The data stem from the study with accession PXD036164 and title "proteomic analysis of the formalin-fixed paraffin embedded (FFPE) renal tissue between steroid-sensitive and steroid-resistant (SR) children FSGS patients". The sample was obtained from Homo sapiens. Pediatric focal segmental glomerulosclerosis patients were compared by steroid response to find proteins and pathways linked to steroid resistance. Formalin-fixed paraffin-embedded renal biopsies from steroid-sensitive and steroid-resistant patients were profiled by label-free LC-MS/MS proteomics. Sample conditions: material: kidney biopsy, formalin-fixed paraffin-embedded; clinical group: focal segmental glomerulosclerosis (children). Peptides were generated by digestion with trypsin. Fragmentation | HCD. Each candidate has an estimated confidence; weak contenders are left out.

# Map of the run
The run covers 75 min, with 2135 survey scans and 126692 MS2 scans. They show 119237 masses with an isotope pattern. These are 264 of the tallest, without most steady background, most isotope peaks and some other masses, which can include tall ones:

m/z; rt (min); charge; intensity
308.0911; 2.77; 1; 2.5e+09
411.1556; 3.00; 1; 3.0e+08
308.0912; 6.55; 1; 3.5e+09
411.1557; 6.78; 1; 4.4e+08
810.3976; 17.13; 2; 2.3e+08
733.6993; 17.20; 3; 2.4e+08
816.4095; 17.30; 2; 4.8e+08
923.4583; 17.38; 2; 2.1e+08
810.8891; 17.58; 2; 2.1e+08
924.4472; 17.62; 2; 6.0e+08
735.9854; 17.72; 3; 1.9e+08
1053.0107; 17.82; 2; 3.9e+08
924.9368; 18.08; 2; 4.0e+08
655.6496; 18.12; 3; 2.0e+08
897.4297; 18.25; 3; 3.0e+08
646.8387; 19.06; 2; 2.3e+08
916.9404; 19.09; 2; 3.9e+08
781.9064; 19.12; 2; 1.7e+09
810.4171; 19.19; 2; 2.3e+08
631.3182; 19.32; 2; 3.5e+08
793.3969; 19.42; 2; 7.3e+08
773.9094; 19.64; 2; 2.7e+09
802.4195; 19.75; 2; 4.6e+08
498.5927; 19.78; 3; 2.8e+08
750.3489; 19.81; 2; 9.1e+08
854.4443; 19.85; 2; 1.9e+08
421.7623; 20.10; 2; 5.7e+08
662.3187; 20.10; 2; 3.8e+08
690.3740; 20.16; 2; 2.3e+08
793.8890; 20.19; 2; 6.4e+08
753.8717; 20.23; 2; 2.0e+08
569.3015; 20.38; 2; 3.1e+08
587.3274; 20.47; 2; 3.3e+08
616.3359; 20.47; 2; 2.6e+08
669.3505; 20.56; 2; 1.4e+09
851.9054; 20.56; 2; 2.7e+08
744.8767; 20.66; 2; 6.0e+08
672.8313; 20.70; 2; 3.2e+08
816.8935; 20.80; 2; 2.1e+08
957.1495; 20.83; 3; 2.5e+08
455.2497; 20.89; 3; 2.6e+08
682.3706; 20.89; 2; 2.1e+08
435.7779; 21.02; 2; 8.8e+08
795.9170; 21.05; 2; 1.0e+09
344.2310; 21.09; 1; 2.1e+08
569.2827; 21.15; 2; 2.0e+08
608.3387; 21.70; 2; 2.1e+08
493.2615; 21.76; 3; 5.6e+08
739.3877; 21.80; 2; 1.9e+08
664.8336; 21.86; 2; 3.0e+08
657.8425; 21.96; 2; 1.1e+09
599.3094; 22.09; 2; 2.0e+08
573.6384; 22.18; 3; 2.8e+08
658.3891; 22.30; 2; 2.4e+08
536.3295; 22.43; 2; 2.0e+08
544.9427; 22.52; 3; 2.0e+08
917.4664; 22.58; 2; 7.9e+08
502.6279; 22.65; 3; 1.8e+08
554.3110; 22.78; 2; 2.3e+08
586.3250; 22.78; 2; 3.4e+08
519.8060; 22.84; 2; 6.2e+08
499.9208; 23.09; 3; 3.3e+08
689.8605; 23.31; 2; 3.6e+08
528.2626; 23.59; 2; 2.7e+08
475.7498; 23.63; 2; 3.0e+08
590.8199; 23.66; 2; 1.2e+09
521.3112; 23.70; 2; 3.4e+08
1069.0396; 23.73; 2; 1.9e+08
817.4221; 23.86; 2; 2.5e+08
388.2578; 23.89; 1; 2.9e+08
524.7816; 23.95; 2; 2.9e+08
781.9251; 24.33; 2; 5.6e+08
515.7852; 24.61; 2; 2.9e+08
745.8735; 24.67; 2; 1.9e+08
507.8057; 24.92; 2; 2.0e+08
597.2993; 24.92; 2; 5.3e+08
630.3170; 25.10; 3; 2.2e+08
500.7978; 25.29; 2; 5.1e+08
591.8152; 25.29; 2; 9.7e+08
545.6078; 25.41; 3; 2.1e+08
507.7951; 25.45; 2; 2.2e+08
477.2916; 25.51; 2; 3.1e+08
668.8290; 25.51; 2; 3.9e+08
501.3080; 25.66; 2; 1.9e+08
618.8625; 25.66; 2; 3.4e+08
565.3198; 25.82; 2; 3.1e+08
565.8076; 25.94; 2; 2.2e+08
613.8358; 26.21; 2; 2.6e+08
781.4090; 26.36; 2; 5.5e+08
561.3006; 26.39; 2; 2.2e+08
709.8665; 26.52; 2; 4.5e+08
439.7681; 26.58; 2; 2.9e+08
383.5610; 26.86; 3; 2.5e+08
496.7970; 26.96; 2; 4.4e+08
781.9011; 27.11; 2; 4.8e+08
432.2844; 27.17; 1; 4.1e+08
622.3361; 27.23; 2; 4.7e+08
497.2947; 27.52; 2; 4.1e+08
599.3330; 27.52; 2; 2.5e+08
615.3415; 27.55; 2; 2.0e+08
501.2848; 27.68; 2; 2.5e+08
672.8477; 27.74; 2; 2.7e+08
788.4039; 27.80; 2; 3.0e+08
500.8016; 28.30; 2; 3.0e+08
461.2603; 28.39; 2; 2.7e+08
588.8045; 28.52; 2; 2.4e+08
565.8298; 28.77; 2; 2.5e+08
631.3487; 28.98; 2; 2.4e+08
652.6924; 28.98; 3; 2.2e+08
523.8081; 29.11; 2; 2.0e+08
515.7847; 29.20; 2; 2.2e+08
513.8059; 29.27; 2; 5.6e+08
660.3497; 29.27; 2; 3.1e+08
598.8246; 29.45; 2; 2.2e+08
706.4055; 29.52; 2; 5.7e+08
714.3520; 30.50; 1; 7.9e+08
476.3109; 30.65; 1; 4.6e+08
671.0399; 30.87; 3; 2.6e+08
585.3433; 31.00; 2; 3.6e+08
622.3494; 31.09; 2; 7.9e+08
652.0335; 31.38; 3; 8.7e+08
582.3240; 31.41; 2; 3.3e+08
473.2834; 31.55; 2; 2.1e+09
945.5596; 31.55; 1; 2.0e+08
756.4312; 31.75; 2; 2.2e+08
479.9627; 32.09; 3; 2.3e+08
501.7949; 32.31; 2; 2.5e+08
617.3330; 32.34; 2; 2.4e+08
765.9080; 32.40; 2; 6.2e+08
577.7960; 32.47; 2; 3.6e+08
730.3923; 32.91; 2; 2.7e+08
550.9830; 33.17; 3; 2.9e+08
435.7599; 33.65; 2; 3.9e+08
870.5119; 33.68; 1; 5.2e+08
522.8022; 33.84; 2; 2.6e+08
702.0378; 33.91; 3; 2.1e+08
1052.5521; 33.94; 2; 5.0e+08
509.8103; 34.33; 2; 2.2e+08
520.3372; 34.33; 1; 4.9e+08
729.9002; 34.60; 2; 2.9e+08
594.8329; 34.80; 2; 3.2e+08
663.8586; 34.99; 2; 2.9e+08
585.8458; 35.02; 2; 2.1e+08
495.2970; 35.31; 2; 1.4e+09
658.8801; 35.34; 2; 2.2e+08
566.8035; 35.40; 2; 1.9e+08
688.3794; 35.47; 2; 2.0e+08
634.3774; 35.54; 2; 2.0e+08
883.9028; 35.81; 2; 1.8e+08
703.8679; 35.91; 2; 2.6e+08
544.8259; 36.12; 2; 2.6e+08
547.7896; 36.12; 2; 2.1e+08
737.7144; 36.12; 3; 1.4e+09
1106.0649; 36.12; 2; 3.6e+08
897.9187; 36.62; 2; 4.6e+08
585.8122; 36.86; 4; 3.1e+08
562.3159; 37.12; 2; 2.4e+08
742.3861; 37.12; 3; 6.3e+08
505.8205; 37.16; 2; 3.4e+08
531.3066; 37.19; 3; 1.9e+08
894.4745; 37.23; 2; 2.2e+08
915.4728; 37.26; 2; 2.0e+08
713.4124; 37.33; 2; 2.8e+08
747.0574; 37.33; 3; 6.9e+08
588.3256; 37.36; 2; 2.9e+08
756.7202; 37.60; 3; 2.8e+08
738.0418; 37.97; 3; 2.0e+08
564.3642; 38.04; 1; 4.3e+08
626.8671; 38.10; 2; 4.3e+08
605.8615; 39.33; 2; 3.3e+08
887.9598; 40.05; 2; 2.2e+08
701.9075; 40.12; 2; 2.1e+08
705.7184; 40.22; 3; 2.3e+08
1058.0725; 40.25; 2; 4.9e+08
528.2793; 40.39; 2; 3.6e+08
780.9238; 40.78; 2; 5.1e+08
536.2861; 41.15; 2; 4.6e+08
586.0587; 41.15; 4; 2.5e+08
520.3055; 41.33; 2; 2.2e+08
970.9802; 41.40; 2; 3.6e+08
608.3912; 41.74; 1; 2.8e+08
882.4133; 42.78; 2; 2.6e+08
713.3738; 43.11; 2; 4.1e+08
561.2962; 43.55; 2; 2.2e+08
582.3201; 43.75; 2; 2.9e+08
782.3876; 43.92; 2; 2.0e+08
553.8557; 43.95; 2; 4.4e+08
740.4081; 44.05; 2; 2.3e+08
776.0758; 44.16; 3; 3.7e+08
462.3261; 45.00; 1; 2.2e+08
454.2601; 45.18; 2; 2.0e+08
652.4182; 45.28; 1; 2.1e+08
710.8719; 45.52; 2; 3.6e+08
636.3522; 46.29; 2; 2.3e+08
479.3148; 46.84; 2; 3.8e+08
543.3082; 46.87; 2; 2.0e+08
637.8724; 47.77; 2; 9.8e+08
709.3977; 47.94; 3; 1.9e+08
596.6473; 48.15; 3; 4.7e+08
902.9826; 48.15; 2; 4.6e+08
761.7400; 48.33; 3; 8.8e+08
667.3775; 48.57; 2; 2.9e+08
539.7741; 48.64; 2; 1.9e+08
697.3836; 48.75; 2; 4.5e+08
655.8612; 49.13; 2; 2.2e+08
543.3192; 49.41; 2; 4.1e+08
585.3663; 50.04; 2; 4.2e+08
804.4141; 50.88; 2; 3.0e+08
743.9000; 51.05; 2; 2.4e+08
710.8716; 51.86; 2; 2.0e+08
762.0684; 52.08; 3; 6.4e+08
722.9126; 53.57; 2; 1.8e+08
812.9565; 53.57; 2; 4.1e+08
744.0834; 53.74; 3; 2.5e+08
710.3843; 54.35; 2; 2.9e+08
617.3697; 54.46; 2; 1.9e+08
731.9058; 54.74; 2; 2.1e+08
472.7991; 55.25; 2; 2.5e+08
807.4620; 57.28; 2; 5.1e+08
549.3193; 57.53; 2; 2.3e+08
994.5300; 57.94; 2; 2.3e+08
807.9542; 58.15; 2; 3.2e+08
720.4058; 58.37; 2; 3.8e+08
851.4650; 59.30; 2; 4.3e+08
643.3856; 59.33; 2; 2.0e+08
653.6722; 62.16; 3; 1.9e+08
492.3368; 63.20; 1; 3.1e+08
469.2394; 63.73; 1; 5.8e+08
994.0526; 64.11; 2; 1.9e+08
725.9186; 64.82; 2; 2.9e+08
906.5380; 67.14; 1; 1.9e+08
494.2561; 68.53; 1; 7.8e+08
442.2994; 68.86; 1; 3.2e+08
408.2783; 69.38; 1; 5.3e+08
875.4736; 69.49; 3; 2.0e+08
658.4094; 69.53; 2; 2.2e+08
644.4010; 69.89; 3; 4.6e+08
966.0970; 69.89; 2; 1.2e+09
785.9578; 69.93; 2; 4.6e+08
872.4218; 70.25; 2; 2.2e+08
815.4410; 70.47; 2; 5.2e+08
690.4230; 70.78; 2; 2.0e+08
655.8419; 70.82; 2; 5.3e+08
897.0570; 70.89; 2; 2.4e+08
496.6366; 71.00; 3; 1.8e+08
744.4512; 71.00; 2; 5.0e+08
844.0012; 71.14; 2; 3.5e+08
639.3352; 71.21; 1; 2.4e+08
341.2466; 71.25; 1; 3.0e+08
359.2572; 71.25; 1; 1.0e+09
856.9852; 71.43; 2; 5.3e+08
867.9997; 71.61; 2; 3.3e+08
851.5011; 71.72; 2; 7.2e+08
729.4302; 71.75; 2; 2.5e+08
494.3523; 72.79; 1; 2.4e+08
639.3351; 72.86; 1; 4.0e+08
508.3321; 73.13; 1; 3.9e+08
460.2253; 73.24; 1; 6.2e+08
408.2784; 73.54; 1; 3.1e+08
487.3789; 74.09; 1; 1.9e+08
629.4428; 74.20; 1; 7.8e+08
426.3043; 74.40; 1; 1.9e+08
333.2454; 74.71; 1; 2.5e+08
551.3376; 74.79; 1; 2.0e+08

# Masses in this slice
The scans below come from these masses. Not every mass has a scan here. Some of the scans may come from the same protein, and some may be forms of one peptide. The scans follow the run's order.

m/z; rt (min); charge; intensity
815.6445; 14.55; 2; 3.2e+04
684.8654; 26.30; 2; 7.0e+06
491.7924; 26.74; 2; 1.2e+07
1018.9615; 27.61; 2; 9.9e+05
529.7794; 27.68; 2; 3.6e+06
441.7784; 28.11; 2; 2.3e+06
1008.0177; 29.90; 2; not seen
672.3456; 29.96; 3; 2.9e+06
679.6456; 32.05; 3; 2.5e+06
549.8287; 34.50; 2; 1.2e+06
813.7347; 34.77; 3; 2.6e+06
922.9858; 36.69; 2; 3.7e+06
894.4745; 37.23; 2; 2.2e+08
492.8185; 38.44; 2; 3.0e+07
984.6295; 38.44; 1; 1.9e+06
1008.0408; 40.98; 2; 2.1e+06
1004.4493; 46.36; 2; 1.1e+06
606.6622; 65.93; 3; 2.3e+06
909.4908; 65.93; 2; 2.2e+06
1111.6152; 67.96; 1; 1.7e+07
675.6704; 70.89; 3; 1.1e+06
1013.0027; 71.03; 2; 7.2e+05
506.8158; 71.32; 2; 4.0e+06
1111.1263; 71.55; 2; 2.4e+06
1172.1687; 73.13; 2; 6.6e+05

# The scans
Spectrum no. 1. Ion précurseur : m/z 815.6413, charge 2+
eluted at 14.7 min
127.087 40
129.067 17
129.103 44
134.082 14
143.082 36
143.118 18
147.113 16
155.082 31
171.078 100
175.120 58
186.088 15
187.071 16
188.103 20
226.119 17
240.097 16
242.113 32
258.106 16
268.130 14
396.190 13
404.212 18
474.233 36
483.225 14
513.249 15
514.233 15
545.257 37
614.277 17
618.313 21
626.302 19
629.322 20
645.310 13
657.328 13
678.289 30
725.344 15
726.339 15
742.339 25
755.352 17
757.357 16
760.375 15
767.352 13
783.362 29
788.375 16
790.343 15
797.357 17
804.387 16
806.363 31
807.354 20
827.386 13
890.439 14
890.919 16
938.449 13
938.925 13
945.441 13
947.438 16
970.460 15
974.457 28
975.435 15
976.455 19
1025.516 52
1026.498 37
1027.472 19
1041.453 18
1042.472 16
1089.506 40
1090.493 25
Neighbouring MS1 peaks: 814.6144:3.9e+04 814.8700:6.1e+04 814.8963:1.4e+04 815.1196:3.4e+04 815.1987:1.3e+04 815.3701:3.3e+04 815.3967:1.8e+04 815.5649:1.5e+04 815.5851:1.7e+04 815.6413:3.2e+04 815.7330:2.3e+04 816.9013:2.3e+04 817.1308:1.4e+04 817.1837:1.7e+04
Best hit: unassigned

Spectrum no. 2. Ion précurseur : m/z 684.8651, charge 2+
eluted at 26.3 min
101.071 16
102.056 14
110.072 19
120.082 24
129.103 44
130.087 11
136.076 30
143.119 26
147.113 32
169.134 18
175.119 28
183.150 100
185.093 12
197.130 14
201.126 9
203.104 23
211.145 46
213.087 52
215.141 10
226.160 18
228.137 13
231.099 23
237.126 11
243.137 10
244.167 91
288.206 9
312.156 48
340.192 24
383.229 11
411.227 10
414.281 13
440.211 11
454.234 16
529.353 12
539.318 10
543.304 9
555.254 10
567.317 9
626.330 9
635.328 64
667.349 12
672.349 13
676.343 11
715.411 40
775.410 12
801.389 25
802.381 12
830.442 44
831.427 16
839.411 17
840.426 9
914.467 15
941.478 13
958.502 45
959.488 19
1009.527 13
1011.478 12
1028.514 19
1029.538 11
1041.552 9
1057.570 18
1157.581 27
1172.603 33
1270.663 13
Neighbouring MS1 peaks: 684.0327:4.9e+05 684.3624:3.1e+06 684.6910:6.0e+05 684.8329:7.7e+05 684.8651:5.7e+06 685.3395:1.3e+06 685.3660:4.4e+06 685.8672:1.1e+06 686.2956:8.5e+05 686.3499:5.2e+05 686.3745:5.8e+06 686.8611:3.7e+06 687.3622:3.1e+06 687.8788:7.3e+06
Best hit: VPDVQDGELQLR
Confidence: 99%
Annotated peaks: 635.33 y11(2+) | 312.16 b3 | 958.50 y8 | 830.44 y7 | 715.41 y6 | 1172.60 y10 | 175.12 y1 | 1057.57 y9 | 169.13 a2 | 101.07 imm(Q) | 197.13 b2 | 102.06 imm(E) | 941.48 y8-NH3 | 529.35 y4 | 383.23 a4 | 676.34 prec-NH3(2+) | 411.23 b4 | 288.21 y2 | 626.33 y11-H2O(2+)

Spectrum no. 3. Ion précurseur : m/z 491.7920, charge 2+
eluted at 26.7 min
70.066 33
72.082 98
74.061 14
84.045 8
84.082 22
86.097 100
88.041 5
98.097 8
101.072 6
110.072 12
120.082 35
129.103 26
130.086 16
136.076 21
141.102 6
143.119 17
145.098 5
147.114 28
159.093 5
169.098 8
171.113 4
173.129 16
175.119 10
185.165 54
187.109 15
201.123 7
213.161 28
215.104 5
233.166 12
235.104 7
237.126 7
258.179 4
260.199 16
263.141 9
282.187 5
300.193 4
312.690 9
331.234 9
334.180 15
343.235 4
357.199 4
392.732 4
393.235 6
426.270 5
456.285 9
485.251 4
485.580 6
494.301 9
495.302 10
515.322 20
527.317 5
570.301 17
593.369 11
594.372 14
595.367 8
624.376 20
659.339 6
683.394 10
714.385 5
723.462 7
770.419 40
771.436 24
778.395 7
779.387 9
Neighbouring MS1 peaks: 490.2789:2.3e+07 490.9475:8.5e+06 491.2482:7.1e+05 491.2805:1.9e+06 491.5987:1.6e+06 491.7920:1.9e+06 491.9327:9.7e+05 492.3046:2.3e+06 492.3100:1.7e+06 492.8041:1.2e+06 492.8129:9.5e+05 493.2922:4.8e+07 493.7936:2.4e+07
Best hit: no reliable match

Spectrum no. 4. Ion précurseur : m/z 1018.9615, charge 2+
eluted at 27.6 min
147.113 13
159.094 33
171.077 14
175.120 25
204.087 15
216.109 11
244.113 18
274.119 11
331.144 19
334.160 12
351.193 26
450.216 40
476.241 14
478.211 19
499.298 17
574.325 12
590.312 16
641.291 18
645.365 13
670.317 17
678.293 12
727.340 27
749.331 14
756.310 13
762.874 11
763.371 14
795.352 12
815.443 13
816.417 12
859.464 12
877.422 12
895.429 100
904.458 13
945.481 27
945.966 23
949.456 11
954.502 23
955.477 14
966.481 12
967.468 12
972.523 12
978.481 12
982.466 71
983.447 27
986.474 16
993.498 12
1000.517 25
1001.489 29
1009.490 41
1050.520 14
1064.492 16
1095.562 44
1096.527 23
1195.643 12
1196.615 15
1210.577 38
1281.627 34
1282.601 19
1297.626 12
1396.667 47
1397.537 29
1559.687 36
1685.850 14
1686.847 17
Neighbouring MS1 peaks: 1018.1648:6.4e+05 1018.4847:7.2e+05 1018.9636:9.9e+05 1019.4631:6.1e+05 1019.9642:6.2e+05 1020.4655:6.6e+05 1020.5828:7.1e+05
Best hit: FSGWYDADLSPAGH[+57.0215]EEAK
Confidence: 85%
Not ruled out: none of these, probability 15%
Annotated peaks: 895.43 y8 | 982.47 y9 | 1396.67 y13 | 1095.56 y10 | 450.22 a4 | 1210.58 y11 | 1559.69 y14 | 1281.63 y12 | 159.09 imm(W) | 727.34 y6 | 331.14 internal SGW | 478.21 b4 | 670.32 y5 | 476.24 y4 | 756.31 b6 | 147.11 y1 | 877.42 y8-H2O | 274.12 b3-H2O

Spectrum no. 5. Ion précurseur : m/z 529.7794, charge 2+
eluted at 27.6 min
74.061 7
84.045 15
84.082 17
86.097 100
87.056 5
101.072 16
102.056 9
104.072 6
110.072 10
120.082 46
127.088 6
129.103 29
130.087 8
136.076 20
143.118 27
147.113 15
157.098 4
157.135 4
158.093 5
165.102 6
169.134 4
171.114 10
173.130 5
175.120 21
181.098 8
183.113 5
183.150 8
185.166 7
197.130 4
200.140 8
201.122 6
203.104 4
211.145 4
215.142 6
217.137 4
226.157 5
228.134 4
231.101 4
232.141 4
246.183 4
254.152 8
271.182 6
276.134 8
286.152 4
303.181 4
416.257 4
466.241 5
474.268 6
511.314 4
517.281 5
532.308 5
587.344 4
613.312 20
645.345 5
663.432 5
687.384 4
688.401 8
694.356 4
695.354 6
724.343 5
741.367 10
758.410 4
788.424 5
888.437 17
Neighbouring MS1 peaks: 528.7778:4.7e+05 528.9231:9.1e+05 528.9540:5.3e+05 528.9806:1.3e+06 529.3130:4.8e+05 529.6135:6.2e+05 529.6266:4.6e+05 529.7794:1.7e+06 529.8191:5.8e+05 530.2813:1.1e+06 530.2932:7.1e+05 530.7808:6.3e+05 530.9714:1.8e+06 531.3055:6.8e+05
Best hit: AVFQFYQR
Confidence: 99%
Annotated peaks: 120.08 imm(F) | 143.12 a2 | 175.12 y1 | 613.31 y4 | 136.08 imm(Y) | 888.44 y6 | 101.07 imm(Q) | 84.05 imm(Q-NH3) | 741.37 y5 | 171.11 b2 | 724.34 y5-NH3 | 466.24 y3 | 158.09 y1-NH3 | 286.15 y2-NH3 | 303.18 y2

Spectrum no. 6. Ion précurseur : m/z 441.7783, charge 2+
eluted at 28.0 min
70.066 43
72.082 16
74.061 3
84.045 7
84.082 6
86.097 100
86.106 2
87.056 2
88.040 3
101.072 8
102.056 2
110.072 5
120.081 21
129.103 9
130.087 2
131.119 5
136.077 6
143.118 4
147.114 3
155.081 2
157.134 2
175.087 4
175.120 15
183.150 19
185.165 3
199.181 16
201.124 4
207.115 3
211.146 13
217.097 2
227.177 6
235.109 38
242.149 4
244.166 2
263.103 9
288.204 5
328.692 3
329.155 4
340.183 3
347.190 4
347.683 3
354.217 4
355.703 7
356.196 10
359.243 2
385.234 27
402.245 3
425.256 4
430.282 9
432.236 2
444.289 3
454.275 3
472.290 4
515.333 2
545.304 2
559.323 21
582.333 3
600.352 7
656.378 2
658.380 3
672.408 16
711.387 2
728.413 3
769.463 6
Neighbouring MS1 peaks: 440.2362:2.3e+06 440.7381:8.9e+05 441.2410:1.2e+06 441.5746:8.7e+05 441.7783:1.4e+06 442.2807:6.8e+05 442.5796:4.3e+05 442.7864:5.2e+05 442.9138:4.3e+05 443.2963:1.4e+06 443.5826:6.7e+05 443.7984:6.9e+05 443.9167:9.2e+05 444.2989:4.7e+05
Best hit: LPLEAALR
Confidence: 99%
Annotated peaks: 86.10 imm(L/I) | 70.07 imm(P) | 385.23 y7(2+) | 559.32 y5 | 183.15 a2 | 672.41 y6 | 175.12 y1 | 211.15 b2 | 430.28 y4 | 84.05 imm(E-H2O) | 769.46 y7 | 288.20 y2 | 359.24 y3 | 102.06 imm(E)

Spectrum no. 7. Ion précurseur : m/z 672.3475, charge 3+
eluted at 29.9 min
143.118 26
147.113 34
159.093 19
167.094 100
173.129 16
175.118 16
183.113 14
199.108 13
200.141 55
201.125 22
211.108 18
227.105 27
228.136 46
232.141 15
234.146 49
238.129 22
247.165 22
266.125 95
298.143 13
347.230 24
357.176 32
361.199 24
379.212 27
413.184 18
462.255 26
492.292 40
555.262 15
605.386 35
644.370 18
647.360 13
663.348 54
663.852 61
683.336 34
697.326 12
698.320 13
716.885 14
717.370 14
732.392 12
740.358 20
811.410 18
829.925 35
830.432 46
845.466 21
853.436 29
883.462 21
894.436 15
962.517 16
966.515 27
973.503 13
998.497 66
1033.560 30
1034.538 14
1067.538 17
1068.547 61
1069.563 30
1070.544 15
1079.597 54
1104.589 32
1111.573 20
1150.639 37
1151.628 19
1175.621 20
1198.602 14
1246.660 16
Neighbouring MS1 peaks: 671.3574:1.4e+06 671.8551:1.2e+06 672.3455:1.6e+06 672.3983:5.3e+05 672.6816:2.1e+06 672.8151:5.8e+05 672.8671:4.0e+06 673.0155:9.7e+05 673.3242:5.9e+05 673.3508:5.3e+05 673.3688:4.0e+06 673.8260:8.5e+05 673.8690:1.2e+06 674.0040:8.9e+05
Best hit: NLEPEWAAAASEVK[+14.0157]EQTK
Confidence: 45%
Not ruled out: NLEPEWAAAASE[+14.0157]VKEQTK, probability 20%; NLEPEWAAAASEVKE[+14.0157]QTK, probability 15%; none of these, probability 20%
Too few site-determining ions to place the modification firmly.
Annotated peaks for the first candidate: 200.14 a2 | 228.14 b2 | 830.43 y15(2+) isotope | 829.93 y15(2+) | 147.11 y1 | 1104.59 y10 | 357.18 b3 | 1033.56 y9 | 1175.62 y11 | 159.09 imm(W) | 811.41 b15-H2O(2+) | 211.11 b2-NH3 | 413.18 internal PEW | 962.52 y8 | 1246.66 y12 | 894.44 y16(2+) | 716.89 y13(2+) | 647.36 y5

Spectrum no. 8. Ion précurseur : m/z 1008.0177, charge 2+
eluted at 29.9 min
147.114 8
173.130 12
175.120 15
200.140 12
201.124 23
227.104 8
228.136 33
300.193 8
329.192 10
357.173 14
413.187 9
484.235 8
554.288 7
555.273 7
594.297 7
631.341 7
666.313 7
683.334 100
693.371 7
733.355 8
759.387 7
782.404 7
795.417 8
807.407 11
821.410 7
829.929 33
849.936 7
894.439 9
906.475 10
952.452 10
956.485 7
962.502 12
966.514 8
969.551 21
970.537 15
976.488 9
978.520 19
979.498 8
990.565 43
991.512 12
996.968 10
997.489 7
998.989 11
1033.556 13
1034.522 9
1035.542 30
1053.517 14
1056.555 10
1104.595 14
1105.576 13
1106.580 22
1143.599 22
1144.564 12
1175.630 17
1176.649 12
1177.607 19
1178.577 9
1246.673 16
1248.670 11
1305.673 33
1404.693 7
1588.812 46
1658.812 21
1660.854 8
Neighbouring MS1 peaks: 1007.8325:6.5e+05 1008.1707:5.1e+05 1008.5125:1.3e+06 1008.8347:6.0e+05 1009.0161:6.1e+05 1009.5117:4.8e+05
Best hit: NLEPEWAAAASEVK[+14.0157]EQTK
Confidence: 20%
Not ruled out: NLEPEWAAAASEVKE[+14.0157]QTK, probability 10%; NLEPEWAAAASE[+14.0157]VKEQTK, probability 10%; none of these, probability 60%
Too few site-determining ions to place the modification firmly.
Annotated peaks for the first candidate: 228.14 b2 | 829.93 y15(2+) | 1658.81 y15 | 1175.63 y11 | 1246.67 y12 | 1104.60 y10 | 1053.52 b10 | 357.17 b3 | 1033.56 y9 | 200.14 a2 | 962.50 y8 | 998.99 prec-H2O(2+) | 894.44 y16(2+) | 147.11 y1 | 821.41 y15-NH3(2+)

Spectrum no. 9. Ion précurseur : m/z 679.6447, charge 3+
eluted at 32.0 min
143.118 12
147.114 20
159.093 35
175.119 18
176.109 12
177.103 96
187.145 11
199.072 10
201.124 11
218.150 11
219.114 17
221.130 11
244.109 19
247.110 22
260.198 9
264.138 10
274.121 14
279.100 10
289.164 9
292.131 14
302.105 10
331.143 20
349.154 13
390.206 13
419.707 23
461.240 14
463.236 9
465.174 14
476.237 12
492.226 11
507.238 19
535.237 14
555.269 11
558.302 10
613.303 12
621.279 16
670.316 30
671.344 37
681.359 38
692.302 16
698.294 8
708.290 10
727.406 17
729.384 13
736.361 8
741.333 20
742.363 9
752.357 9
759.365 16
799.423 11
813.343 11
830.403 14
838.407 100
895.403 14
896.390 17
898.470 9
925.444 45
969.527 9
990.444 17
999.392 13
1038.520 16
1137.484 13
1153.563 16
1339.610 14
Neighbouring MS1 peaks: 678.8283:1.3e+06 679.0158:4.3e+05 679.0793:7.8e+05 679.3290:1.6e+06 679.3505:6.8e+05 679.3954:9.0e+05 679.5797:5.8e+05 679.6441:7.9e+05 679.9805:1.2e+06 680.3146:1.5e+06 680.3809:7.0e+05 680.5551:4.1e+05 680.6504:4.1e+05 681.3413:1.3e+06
Best hit: [+57.0215]-FSGWYDADLSPAGHEEAK
Confidence: 75%
Not ruled out: none of these, probability 25%
Annotated peaks: 838.41 y8 | 177.10 a1 | 925.44 y9 | 159.09 imm(W) | 670.32 y6 | 419.71 y8(2+) | 331.14 b3-H2O | 147.11 y1 | 507.24 a4 | 244.11 internal GW | 1038.52 y10 | 1153.56 y11 | 292.13 b2 | 274.12 b2-H2O | 1339.61 y13 | 535.24 b4 | 349.15 b3 | 999.39 b8 | 613.30 y5 | 476.24 y4 | 201.12 y2-NH3 | 218.15 y2 | 492.23 internal PAGHE | 264.14 a2 | 279.10 internal YD | 698.29 b5

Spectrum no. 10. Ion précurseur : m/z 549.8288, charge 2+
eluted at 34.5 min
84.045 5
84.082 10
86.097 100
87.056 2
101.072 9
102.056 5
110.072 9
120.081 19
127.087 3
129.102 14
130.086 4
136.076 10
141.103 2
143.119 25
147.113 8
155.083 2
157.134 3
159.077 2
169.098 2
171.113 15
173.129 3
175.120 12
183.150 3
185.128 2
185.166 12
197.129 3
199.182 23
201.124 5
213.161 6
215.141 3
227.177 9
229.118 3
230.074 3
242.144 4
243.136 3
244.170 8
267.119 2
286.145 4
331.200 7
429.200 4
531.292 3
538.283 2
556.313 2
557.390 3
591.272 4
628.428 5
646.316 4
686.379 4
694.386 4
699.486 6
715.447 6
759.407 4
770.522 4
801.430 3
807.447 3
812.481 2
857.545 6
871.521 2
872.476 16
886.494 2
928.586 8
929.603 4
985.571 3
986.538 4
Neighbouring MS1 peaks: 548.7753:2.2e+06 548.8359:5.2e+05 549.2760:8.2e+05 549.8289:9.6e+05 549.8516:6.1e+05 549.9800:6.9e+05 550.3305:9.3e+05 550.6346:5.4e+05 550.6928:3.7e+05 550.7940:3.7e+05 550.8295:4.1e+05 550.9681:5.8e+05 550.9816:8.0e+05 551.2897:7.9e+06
Best hit: LLADELISPK
Confidence: 99%
Annotated peaks: 86.10 imm(L/I) | 199.18 a2 | 872.48 y8 | 129.10 y1-H2O | 84.08 imm(K-NH3) | 227.18 b2 | 147.11 y1 | 244.17 y2 | 331.20 y3 | 84.05 imm(E-H2O) | 102.06 imm(E) | 130.09 y1-NH3 | 429.20 internal LADE | 801.43 y7 | 985.57 y9

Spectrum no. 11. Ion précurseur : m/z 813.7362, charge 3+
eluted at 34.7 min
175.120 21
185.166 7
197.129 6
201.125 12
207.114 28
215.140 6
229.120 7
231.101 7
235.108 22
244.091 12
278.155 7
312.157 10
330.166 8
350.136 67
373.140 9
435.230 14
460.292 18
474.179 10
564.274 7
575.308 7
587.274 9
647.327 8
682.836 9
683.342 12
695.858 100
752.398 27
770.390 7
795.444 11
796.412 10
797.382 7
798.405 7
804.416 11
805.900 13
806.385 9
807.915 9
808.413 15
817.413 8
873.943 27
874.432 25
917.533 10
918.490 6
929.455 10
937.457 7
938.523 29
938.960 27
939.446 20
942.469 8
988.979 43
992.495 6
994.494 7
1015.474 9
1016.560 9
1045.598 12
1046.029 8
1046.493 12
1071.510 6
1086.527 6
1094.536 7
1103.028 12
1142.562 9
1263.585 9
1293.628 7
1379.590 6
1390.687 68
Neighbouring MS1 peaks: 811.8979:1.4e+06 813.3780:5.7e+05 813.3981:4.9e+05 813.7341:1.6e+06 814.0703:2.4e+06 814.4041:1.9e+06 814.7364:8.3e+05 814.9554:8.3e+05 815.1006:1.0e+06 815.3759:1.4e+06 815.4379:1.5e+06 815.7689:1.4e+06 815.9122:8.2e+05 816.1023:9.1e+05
Best hit: YADLTEDQLPSC[+57.0215]ESLK[+14.0157]DTIAR
Confidence: 80%
Not ruled out: none of these, probability 20%
Annotated peaks: 695.86 y12(2+) | 1390.69 y12 | 350.14 b3 | 988.98 y17(2+) | 207.11 a2 | 873.94 y15(2+) | 752.40 y13(2+) | 235.11 b2 | 175.12 y1 | 460.29 y4 | 808.41 y14-NH3(2+) isotope | 1103.03 y19(2+) | 201.13 internal SL | 244.09 internal DQ | 312.16 internal DLT-H2O | 929.46 y16-H2O(2+) | 917.53 y8 | 807.92 y14-NH3(2+) | 330.17 internal DLT | 647.33 y11(2+) | 575.31 y5 | 229.12 internal DL | 1094.54 y19-NH3(2+) | 1293.63 y11 | 564.27 b5 | 215.14 internal LT | 197.13 internal LT-H2O

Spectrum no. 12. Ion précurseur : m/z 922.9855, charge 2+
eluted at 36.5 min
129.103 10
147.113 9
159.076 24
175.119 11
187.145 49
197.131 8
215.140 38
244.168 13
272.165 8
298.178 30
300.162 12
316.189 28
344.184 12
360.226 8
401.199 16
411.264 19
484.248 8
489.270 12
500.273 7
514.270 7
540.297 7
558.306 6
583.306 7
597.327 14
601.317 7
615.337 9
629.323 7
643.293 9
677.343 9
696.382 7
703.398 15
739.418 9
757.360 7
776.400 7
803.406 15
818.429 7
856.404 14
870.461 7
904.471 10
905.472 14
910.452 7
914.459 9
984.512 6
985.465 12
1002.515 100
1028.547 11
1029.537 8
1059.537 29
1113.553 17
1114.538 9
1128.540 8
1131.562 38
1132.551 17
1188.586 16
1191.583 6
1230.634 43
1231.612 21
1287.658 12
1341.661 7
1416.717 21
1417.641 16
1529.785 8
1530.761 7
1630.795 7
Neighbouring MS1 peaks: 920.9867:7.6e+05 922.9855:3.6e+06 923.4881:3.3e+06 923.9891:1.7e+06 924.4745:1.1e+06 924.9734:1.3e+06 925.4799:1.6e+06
Best hit: TITLE[+57.0215]VEPSDTIENVK
Confidence: 75%
Not ruled out: none of these, probability 25%
Annotated peaks: 1002.52 y9 | 187.15 a2 | 1230.63 y11 | 215.14 b2 | 1131.56 y10 | 298.18 b3-H2O | 316.19 b3 | 411.26 b4-H2O | 1113.55 y10-H2O | 703.40 y6 | 905.47 y8 | 597.33 b5-H2O | 489.27 y4 | 344.18 internal TIE | 129.10 y1-H2O | 1114.54 y10-NH3 | 643.29 internal PSDTIE | 147.11 y1 | 615.34 b5 | 1529.79 y13 | 360.23 y3 | 197.13 b2-H2O | 818.43 y7 | 500.27 internal TLE[+57.0215]V | 984.51 y9-H2O

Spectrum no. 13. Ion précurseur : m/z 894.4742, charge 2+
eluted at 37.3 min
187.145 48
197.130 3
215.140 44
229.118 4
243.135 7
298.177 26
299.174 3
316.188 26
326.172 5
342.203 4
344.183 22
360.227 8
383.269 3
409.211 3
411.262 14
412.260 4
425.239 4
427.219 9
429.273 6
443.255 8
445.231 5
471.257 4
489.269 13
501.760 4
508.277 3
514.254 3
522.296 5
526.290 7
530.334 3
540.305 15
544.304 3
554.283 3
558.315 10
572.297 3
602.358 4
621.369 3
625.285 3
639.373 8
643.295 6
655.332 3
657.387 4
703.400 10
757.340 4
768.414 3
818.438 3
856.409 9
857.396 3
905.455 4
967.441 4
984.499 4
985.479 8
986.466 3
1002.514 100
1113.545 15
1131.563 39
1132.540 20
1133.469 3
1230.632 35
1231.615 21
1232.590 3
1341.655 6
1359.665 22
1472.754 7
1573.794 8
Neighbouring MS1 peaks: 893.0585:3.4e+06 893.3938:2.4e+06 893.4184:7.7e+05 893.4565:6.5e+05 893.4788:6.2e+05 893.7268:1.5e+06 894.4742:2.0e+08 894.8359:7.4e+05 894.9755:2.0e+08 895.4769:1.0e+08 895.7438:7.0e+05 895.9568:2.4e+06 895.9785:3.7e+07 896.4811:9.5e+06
Best hit: TITLEVEPSDTIENVK
Confidence: 99%
Annotated peaks: 1002.51 y9 | 187.15 a2 | 215.14 b2 | 1131.56 y10 | 1230.63 y11 | 316.19 b3 | 298.18 b3-H2O | 344.18 internal TLE | 1359.67 y12 | 1113.55 y10-H2O | 540.31 b5-H2O | 411.26 b4-H2O | 489.27 y4 | 558.32 b5 | 703.40 y6 | 1573.79 y14 | 443.26 internal TLEV | 360.23 y3 | 985.48 y9-NH3 | 639.37 b6-H2O | 243.14 internal LE | 1472.75 y13 | 1341.66 y12-H2O | 643.30 internal PSDTIE | 429.27 b4 | 326.17 internal VEP | 905.46 y8 | 501.76 y9(2+) | 602.36 y5 | 342.20 internal LEV | 471.26 y4-H2O | 984.50 y9-H2O | 657.39 b6 | 229.12 internal EV | 818.44 y7 | 197.13 b2-H2O | 768.41 b7-H2O | 514.25 internal PSDTI

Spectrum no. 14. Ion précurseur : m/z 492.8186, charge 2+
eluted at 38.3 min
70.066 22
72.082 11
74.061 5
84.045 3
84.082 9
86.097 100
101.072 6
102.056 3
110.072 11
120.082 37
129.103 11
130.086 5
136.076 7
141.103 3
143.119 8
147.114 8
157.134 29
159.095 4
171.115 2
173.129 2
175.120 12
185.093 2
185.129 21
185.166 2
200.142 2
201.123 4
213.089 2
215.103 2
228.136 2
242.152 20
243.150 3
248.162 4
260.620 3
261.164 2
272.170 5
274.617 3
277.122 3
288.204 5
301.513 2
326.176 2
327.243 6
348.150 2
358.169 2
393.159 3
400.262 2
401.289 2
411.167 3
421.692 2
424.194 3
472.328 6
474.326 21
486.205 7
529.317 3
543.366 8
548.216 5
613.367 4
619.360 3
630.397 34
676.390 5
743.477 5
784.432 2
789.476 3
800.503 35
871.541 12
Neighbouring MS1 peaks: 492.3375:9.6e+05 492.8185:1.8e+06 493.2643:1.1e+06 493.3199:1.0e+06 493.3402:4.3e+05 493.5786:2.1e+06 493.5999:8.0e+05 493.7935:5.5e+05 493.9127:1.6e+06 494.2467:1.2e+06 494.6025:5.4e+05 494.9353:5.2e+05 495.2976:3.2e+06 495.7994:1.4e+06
Best hit: LAGLSAALLR
Confidence: 99%
Annotated peaks: 86.10 imm(L/I) | 800.50 y8 | 630.40 y6 | 157.13 a2 | 185.13 b2 | 242.15 b3 | 175.12 y1 | 871.54 y9 | 143.12 internal GL-CO | 543.37 y5 | 472.33 y4 | 288.20 y2 | 743.48 y7 | 201.12 internal LS | 613.37 y6-NH3 | 171.12 internal GL | 401.29 y3 | 173.13 internal LS-CO

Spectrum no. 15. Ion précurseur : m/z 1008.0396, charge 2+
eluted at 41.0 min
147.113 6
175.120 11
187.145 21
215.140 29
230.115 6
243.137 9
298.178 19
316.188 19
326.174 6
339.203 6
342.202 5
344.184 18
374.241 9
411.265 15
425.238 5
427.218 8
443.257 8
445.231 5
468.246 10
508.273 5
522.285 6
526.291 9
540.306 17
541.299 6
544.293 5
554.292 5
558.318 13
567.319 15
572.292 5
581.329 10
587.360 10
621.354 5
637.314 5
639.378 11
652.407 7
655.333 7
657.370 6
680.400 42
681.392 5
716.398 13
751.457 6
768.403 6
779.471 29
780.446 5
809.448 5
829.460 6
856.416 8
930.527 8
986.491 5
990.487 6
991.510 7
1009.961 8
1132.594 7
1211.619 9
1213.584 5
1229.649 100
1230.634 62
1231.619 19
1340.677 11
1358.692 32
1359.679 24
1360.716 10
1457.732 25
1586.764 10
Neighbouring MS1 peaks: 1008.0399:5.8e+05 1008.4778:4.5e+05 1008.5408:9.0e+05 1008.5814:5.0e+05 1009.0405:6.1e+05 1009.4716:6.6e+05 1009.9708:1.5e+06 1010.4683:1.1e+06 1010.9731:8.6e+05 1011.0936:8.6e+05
Relative to scan 13, the neutral mass is about 227.13 Da heavier. Recurring here: that scan's b2, b3 and b5. Moved by the same mass: that scan's y3 to 587.36 (y5 here), y4 to 716.40 (y6 here), y6 to 930.53 (y8 here), y8 to 1132.59 (y10 here), y9 to 1229.65 (y11 here).
Best hit: TITLEVEPSDTIENVK[+27.9949]AK
Confidence: 90%
Annotated peaks: 1229.65 y11 | 1358.69 y12 | 215.14 b2 | 1457.73 y13 | 187.15 a2 | 316.19 b3 | 298.18 b3-H2O | 344.18 internal TLE | 540.31 b5-H2O | 411.27 b4-H2O | 558.32 b5 | 716.40 y6 | 639.38 b6-H2O | 1340.68 y12-H2O | 587.36 y5 | 374.24 y3 | 1211.62 y11-H2O | 243.14 internal LE | 930.53 y8 | 1132.59 y10 | 657.37 b6 | 768.40 b7-H2O | 147.11 y1 | 326.17 internal VEP | 342.20 internal LEV

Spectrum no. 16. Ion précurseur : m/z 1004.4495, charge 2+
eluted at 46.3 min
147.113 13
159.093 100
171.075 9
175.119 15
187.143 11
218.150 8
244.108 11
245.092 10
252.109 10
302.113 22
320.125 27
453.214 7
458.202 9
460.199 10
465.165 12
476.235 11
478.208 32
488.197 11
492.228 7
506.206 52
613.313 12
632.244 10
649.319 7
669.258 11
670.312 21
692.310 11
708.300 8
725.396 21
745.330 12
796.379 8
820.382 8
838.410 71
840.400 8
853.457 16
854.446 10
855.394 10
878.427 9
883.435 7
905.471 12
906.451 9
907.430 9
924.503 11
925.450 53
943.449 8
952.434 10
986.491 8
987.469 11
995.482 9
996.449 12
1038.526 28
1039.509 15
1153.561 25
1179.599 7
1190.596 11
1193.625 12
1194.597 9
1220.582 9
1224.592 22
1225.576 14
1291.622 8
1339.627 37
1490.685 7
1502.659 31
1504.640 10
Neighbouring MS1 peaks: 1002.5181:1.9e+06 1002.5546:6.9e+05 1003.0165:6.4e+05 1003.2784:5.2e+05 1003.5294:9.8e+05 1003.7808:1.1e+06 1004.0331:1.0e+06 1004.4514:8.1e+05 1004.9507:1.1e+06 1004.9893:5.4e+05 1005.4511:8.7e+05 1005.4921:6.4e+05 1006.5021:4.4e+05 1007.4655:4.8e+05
Best hit: [+27.9949]-FSGWYDADLSPAGHEEAK
Confidence: 85%
Not ruled out: none of these, probability 15%
Annotated peaks: 159.09 imm(W) | 838.41 y8 | 925.45 y9 | 506.21 b4 | 1339.63 y13 | 478.21 a4 | 1502.66 y14 | 1038.53 y10 | 320.13 b3 | 1153.56 y11 | 302.11 b3-H2O | 1224.59 y12 | 670.31 y6 | 147.11 y1 | 465.17 internal YDAD | 476.24 y4 | 669.26 b5 | 244.11 internal GW | 488.20 b4-H2O | 245.09 b2-H2O | 907.43 y9-H2O | 820.38 y8-H2O | 218.15 y2

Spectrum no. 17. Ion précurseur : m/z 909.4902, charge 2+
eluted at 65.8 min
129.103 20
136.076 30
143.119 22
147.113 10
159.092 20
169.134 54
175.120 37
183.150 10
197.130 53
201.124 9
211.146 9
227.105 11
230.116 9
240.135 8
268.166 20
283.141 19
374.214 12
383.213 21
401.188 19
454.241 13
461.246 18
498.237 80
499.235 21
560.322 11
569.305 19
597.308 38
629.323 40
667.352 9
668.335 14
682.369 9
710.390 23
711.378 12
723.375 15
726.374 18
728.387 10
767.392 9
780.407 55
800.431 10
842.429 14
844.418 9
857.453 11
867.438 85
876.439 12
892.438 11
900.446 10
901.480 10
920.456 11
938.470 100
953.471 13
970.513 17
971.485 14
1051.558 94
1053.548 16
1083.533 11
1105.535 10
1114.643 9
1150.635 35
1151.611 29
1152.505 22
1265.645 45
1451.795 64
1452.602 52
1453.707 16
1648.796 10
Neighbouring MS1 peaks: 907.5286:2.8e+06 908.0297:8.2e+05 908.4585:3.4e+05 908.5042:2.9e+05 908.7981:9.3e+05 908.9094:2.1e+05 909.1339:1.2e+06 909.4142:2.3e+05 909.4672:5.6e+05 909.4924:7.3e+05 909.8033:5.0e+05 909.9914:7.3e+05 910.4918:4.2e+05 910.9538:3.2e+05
Best hit: AVPVWDVLASGYVSGAAR
Confidence: 99%
Annotated peaks: 938.47 y10 | 1051.56 y11 | 867.44 y9 | 498.24 internal PVWD | 780.41 y8 | 169.13 internal VP-CO | 197.13 internal VP | 1265.65 y13 | 597.31 internal PVWDV | 175.12 y1 | 1150.64 y12 | 136.08 imm(Y) | 710.39 internal PVWDVL | 143.12 a2 | 268.17 b3 | 159.09 imm(W) | 726.37 y14(2+) | 461.25 y5 | 723.38 y7 | 668.34 b6 | 374.21 y4 | 920.46 y10-H2O | 560.32 y6 | 767.39 y15-NH3(2+)

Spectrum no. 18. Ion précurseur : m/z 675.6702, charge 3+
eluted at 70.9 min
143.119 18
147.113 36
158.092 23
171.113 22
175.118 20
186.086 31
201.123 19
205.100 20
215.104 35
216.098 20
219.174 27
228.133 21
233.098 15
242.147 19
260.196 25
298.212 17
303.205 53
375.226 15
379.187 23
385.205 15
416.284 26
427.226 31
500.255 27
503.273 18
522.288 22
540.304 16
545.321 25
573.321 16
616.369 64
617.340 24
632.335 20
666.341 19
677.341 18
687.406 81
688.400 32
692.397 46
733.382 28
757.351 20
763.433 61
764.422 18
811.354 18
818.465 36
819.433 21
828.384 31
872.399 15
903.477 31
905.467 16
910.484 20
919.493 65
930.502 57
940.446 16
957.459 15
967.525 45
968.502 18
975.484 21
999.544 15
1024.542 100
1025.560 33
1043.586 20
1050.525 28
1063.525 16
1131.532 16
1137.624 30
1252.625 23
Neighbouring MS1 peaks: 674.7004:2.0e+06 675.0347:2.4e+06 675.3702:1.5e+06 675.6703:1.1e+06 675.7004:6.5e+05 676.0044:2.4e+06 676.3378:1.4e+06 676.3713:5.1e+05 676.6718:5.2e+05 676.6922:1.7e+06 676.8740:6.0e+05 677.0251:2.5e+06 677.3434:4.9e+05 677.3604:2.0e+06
Best hit: NATNVEQAFMTMAAEIK[+27.9949]K
Confidence: 85%
Not ruled out: NATNVEQAFMTMAAEIKK[+27.9949], probability 5%
Too few site-determining ions to place the modification firmly.
Annotated peaks for the first candidate: 687.41 y6 | 919.49 y8 | 616.37 y5 | 303.21 y2 | 147.11 y1 | 828.38 b8 | 186.09 b2 | 1050.53 y9 | 500.26 b5 | 416.28 y3 | 545.32 y4 | 158.09 a2 | 757.35 b7 | 811.35 b8-NH3 | 957.46 b9-H2O

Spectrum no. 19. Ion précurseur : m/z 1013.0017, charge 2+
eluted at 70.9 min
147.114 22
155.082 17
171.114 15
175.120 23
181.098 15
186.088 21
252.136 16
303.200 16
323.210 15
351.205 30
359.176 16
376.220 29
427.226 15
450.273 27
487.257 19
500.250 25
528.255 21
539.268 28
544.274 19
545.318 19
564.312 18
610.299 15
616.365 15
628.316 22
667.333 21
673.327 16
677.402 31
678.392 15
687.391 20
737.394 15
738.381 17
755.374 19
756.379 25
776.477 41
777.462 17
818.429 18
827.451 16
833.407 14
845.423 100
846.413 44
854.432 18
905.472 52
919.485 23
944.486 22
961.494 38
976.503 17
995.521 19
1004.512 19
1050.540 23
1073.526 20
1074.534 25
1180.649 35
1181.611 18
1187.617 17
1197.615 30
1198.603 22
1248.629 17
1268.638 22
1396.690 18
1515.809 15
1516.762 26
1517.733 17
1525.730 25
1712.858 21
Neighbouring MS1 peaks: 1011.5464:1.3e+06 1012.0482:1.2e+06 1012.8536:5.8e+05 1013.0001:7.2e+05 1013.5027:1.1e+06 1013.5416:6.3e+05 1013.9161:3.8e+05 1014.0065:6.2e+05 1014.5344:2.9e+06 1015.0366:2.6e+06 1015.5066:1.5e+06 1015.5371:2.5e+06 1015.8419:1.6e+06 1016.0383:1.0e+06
The same neutral mass as scan 18, at another charge and at about the same time. The peaks in common include scan 18's b5, y1, y2, y4, y5, y6, y8 and y9.
Best hit: NATNVEQAFMTMAAEIK[+27.9949]K
Confidence: 80%
Not ruled out: NATNVEQAFMTMAAEIKK[+27.9949], probability 10%
Too few site-determining ions to place the modification firmly.
Annotated peaks for the first candidate: 1197.62 y10 | 1525.73 y13 | 500.25 b5 | 1050.54 y9 | 919.49 y8 | 1268.64 y11 | 147.11 y1 | 186.09 b2 | 687.39 y6 | 545.32 y4 | 818.43 y7 | 1396.69 y12 | 303.20 y2 | 616.37 y5

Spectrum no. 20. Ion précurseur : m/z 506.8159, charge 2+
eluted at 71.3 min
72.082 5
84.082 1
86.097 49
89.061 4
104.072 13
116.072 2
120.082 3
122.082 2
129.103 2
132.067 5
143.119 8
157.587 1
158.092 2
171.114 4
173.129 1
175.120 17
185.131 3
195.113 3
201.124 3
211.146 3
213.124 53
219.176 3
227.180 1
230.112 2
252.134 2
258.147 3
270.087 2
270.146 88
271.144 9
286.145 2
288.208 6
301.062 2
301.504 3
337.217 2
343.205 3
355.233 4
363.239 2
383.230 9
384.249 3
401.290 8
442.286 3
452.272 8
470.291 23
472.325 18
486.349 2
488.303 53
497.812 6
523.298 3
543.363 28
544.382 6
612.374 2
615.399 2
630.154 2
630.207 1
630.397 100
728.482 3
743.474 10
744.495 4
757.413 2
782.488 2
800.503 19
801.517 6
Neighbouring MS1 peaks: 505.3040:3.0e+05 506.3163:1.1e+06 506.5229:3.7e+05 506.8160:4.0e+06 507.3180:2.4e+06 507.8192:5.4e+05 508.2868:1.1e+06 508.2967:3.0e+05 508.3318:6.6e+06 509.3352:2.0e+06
Compared with scan 14, the neutral mass is about 27.99 Da heavier. The peaks in common include that scan's y1, y3, y4, y5, y6, y7 and y8. Moved by the same mass: scan 14's b2 to 213.12, b3 to 270.15.
Best hit: [+27.9949]-LAGLSAALLR
Confidence: 85%
Not ruled out: none of these, probability 15%
Annotated peaks: 630.40 y6 | 270.15 b3 | 213.12 b2 | 86.10 imm(L/I) | 543.36 y5 | 800.50 y8 | 472.33 y4 | 175.12 y1 | 743.47 y7 | 383.23 b4 | 401.29 y3 | 143.12 internal GL-CO | 497.81 prec-H2O(2+) | 355.23 a4 | 171.11 internal GL | 195.11 b2-H2O | 201.12 internal LS | 258.15 internal GLS | 185.13 a2 | 782.49 y8-H2O | 252.13 b3-H2O | 363.24 y7-H2O(2+) | 158.09 y1-NH3 | 173.13 internal LS-CO

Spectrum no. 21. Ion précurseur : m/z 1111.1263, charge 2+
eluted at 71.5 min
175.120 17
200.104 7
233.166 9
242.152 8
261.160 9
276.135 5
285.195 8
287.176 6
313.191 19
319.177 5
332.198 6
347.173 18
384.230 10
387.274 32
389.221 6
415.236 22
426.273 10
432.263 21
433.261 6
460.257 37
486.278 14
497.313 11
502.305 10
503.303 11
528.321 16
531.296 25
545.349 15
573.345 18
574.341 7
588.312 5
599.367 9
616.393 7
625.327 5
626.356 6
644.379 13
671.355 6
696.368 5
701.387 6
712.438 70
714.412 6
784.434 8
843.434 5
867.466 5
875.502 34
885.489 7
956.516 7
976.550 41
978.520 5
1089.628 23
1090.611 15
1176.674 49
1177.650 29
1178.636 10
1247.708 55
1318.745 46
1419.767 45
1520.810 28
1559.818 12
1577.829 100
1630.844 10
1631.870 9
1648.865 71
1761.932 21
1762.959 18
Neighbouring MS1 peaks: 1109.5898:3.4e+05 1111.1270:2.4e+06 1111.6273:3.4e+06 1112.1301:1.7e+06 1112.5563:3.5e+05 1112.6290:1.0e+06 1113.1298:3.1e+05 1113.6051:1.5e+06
Best hit: LFAGALAGTTAASLTYPLDLVR
Confidence: 99%
Annotated peaks: 712.44 y6 | 1247.71 y11 | 1176.67 y10 | 1318.75 y12 | 1419.77 y13 | 976.55 y8 | 460.26 b5 | 875.50 y7 | 387.27 y3 | 1089.63 y9 | 432.26 a5 | 313.19 internal AGAL | 573.35 b6 | 347.17 internal FAGA | 175.12 y1 | 545.35 a6 | 644.38 b7 | 502.31 y4 | 261.16 b2 | 233.17 a2 | 1631.87 y16-NH3 | 784.43 b9-H2O | 242.15 internal GAL | 200.10 internal AGA | 885.49 b10-H2O | 956.52 b11-H2O | 626.36 b7-H2O | 332.20 b3 | 389.22 b4 | 276.14 internal FAG

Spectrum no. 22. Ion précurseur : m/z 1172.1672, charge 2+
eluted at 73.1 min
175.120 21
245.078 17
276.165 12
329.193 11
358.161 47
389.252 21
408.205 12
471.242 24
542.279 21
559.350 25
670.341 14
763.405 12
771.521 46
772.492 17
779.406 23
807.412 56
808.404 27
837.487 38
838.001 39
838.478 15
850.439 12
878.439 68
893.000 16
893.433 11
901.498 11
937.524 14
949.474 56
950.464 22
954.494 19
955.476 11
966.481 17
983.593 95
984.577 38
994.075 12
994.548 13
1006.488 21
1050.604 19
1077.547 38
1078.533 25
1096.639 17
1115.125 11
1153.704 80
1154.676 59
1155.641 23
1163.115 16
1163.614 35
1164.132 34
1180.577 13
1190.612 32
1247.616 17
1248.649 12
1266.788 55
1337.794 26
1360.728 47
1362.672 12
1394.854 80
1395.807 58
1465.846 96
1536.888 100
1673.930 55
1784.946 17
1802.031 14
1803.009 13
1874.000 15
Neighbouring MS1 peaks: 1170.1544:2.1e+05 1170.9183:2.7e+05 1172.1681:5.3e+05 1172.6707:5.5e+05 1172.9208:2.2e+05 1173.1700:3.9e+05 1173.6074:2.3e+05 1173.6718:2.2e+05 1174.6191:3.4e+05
Best hit: DELLAQHAAGALGLPDLVAVLTR
Confidence: 99%
Annotated peaks: 1536.89 y16 | 1465.85 y15 | 983.59 y9 | 1394.85 y14 | 1153.70 y11 | 878.44 b8 | 949.47 b9 | 807.41 b7 | 1266.79 y12 | 358.16 b3 | 1360.73 b14 | 771.52 y7 | 837.49 y17(2+) | 1077.55 b11 | 984.58 y20-H2O(2+) | 1190.61 b12 | 1337.79 y13 | 559.35 y5 | 471.24 b4 | 779.41 a7 | 389.25 y3 | 542.28 b5 | 175.12 y1 | 1006.49 b10 | 245.08 b2 | 1784.95 b18 | 1247.62 b13 | 893.00 y18-NH3(2+) | 670.34 b6 | 1802.03 y18 | 850.44 a8 | 276.17 y2

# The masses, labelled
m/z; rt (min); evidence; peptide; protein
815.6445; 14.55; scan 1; unknown; -
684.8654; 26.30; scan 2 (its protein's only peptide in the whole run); VPDVQDGELQLR; PLEC (rests on one peptide)
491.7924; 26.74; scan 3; unknown; -
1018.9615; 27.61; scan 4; FSGWYDADLSPAGH[+57.0215]EEAK; PGAM1
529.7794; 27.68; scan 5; AVFQFYQR; DUSP23
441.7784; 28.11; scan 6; LPLEAALR; EPPK1
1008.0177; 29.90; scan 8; NLEPEWAAAASEVK[+14.0157]EQTK (only a guess); PDIA6, if the peptide is right
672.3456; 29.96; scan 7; NLEPEWAAAASEVK[+14.0157]EQTK (only a guess); PDIA6, if the peptide is right
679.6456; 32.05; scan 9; [+57.0215]-FSGWYDADLSPAGHEEAK (uncertain); PGAM1, if the peptide is right
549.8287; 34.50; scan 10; LLADELISPK; PHKB
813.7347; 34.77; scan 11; YADLTEDQLPSC[+57.0215]ESLK[+14.0157]DTIAR (uncertain); PGAM1, if the peptide is right
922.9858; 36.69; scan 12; TITLE[+57.0215]VEPSDTIENVK (uncertain); RPS27A (or a close relative), if the peptide is right
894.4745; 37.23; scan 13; TITLEVEPSDTIENVK; RPS27A (or a close relative)
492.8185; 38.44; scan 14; LAGLSAALLR; ALDH5A1
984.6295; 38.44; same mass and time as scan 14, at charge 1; LAGLSAALLR; ALDH5A1
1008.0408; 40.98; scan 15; TITLEVEPSDTIENVK[+27.9949]AK; RPS27A (or a close relative)
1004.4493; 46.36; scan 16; [+27.9949]-FSGWYDADLSPAGHEEAK; PGAM1
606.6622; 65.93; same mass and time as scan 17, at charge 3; AVPVWDVLASGYVSGAAR; EPPK1
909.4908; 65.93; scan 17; AVPVWDVLASGYVSGAAR; EPPK1
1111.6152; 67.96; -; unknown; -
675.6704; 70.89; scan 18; NATNVEQAFMTMAAEIK[+27.9949]K (site uncertain); RAB1B (or a close relative)
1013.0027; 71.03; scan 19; NATNVEQAFMTMAAEIK[+27.9949]K (site uncertain); RAB1B (or a close relative)
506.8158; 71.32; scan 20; [+27.9949]-LAGLSAALLR; ALDH5A1
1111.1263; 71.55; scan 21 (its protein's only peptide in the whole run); LFAGALAGTTAASLTYPLDLVR; SLC25A42 (rests on one peptide)
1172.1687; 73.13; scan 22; DELLAQHAAGALGLPDLVAVLTR; EPPK1

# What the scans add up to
- Scans 6, 17 and 22: 3 peptides of Epiplakin (EPPK1, P58107). These scans cover residues 413-420, 2674-2696 and 4670-4687 of its 5088 residues.
- Scans 13 and 15: 2 peptides of Ubiquitin-ribosomal protein eS31 fusion protein (RPS27A, P62979). These scans cover residues 12-29 of its 156 residues. Each could also come from a close relative. Scan 12 may belong here too.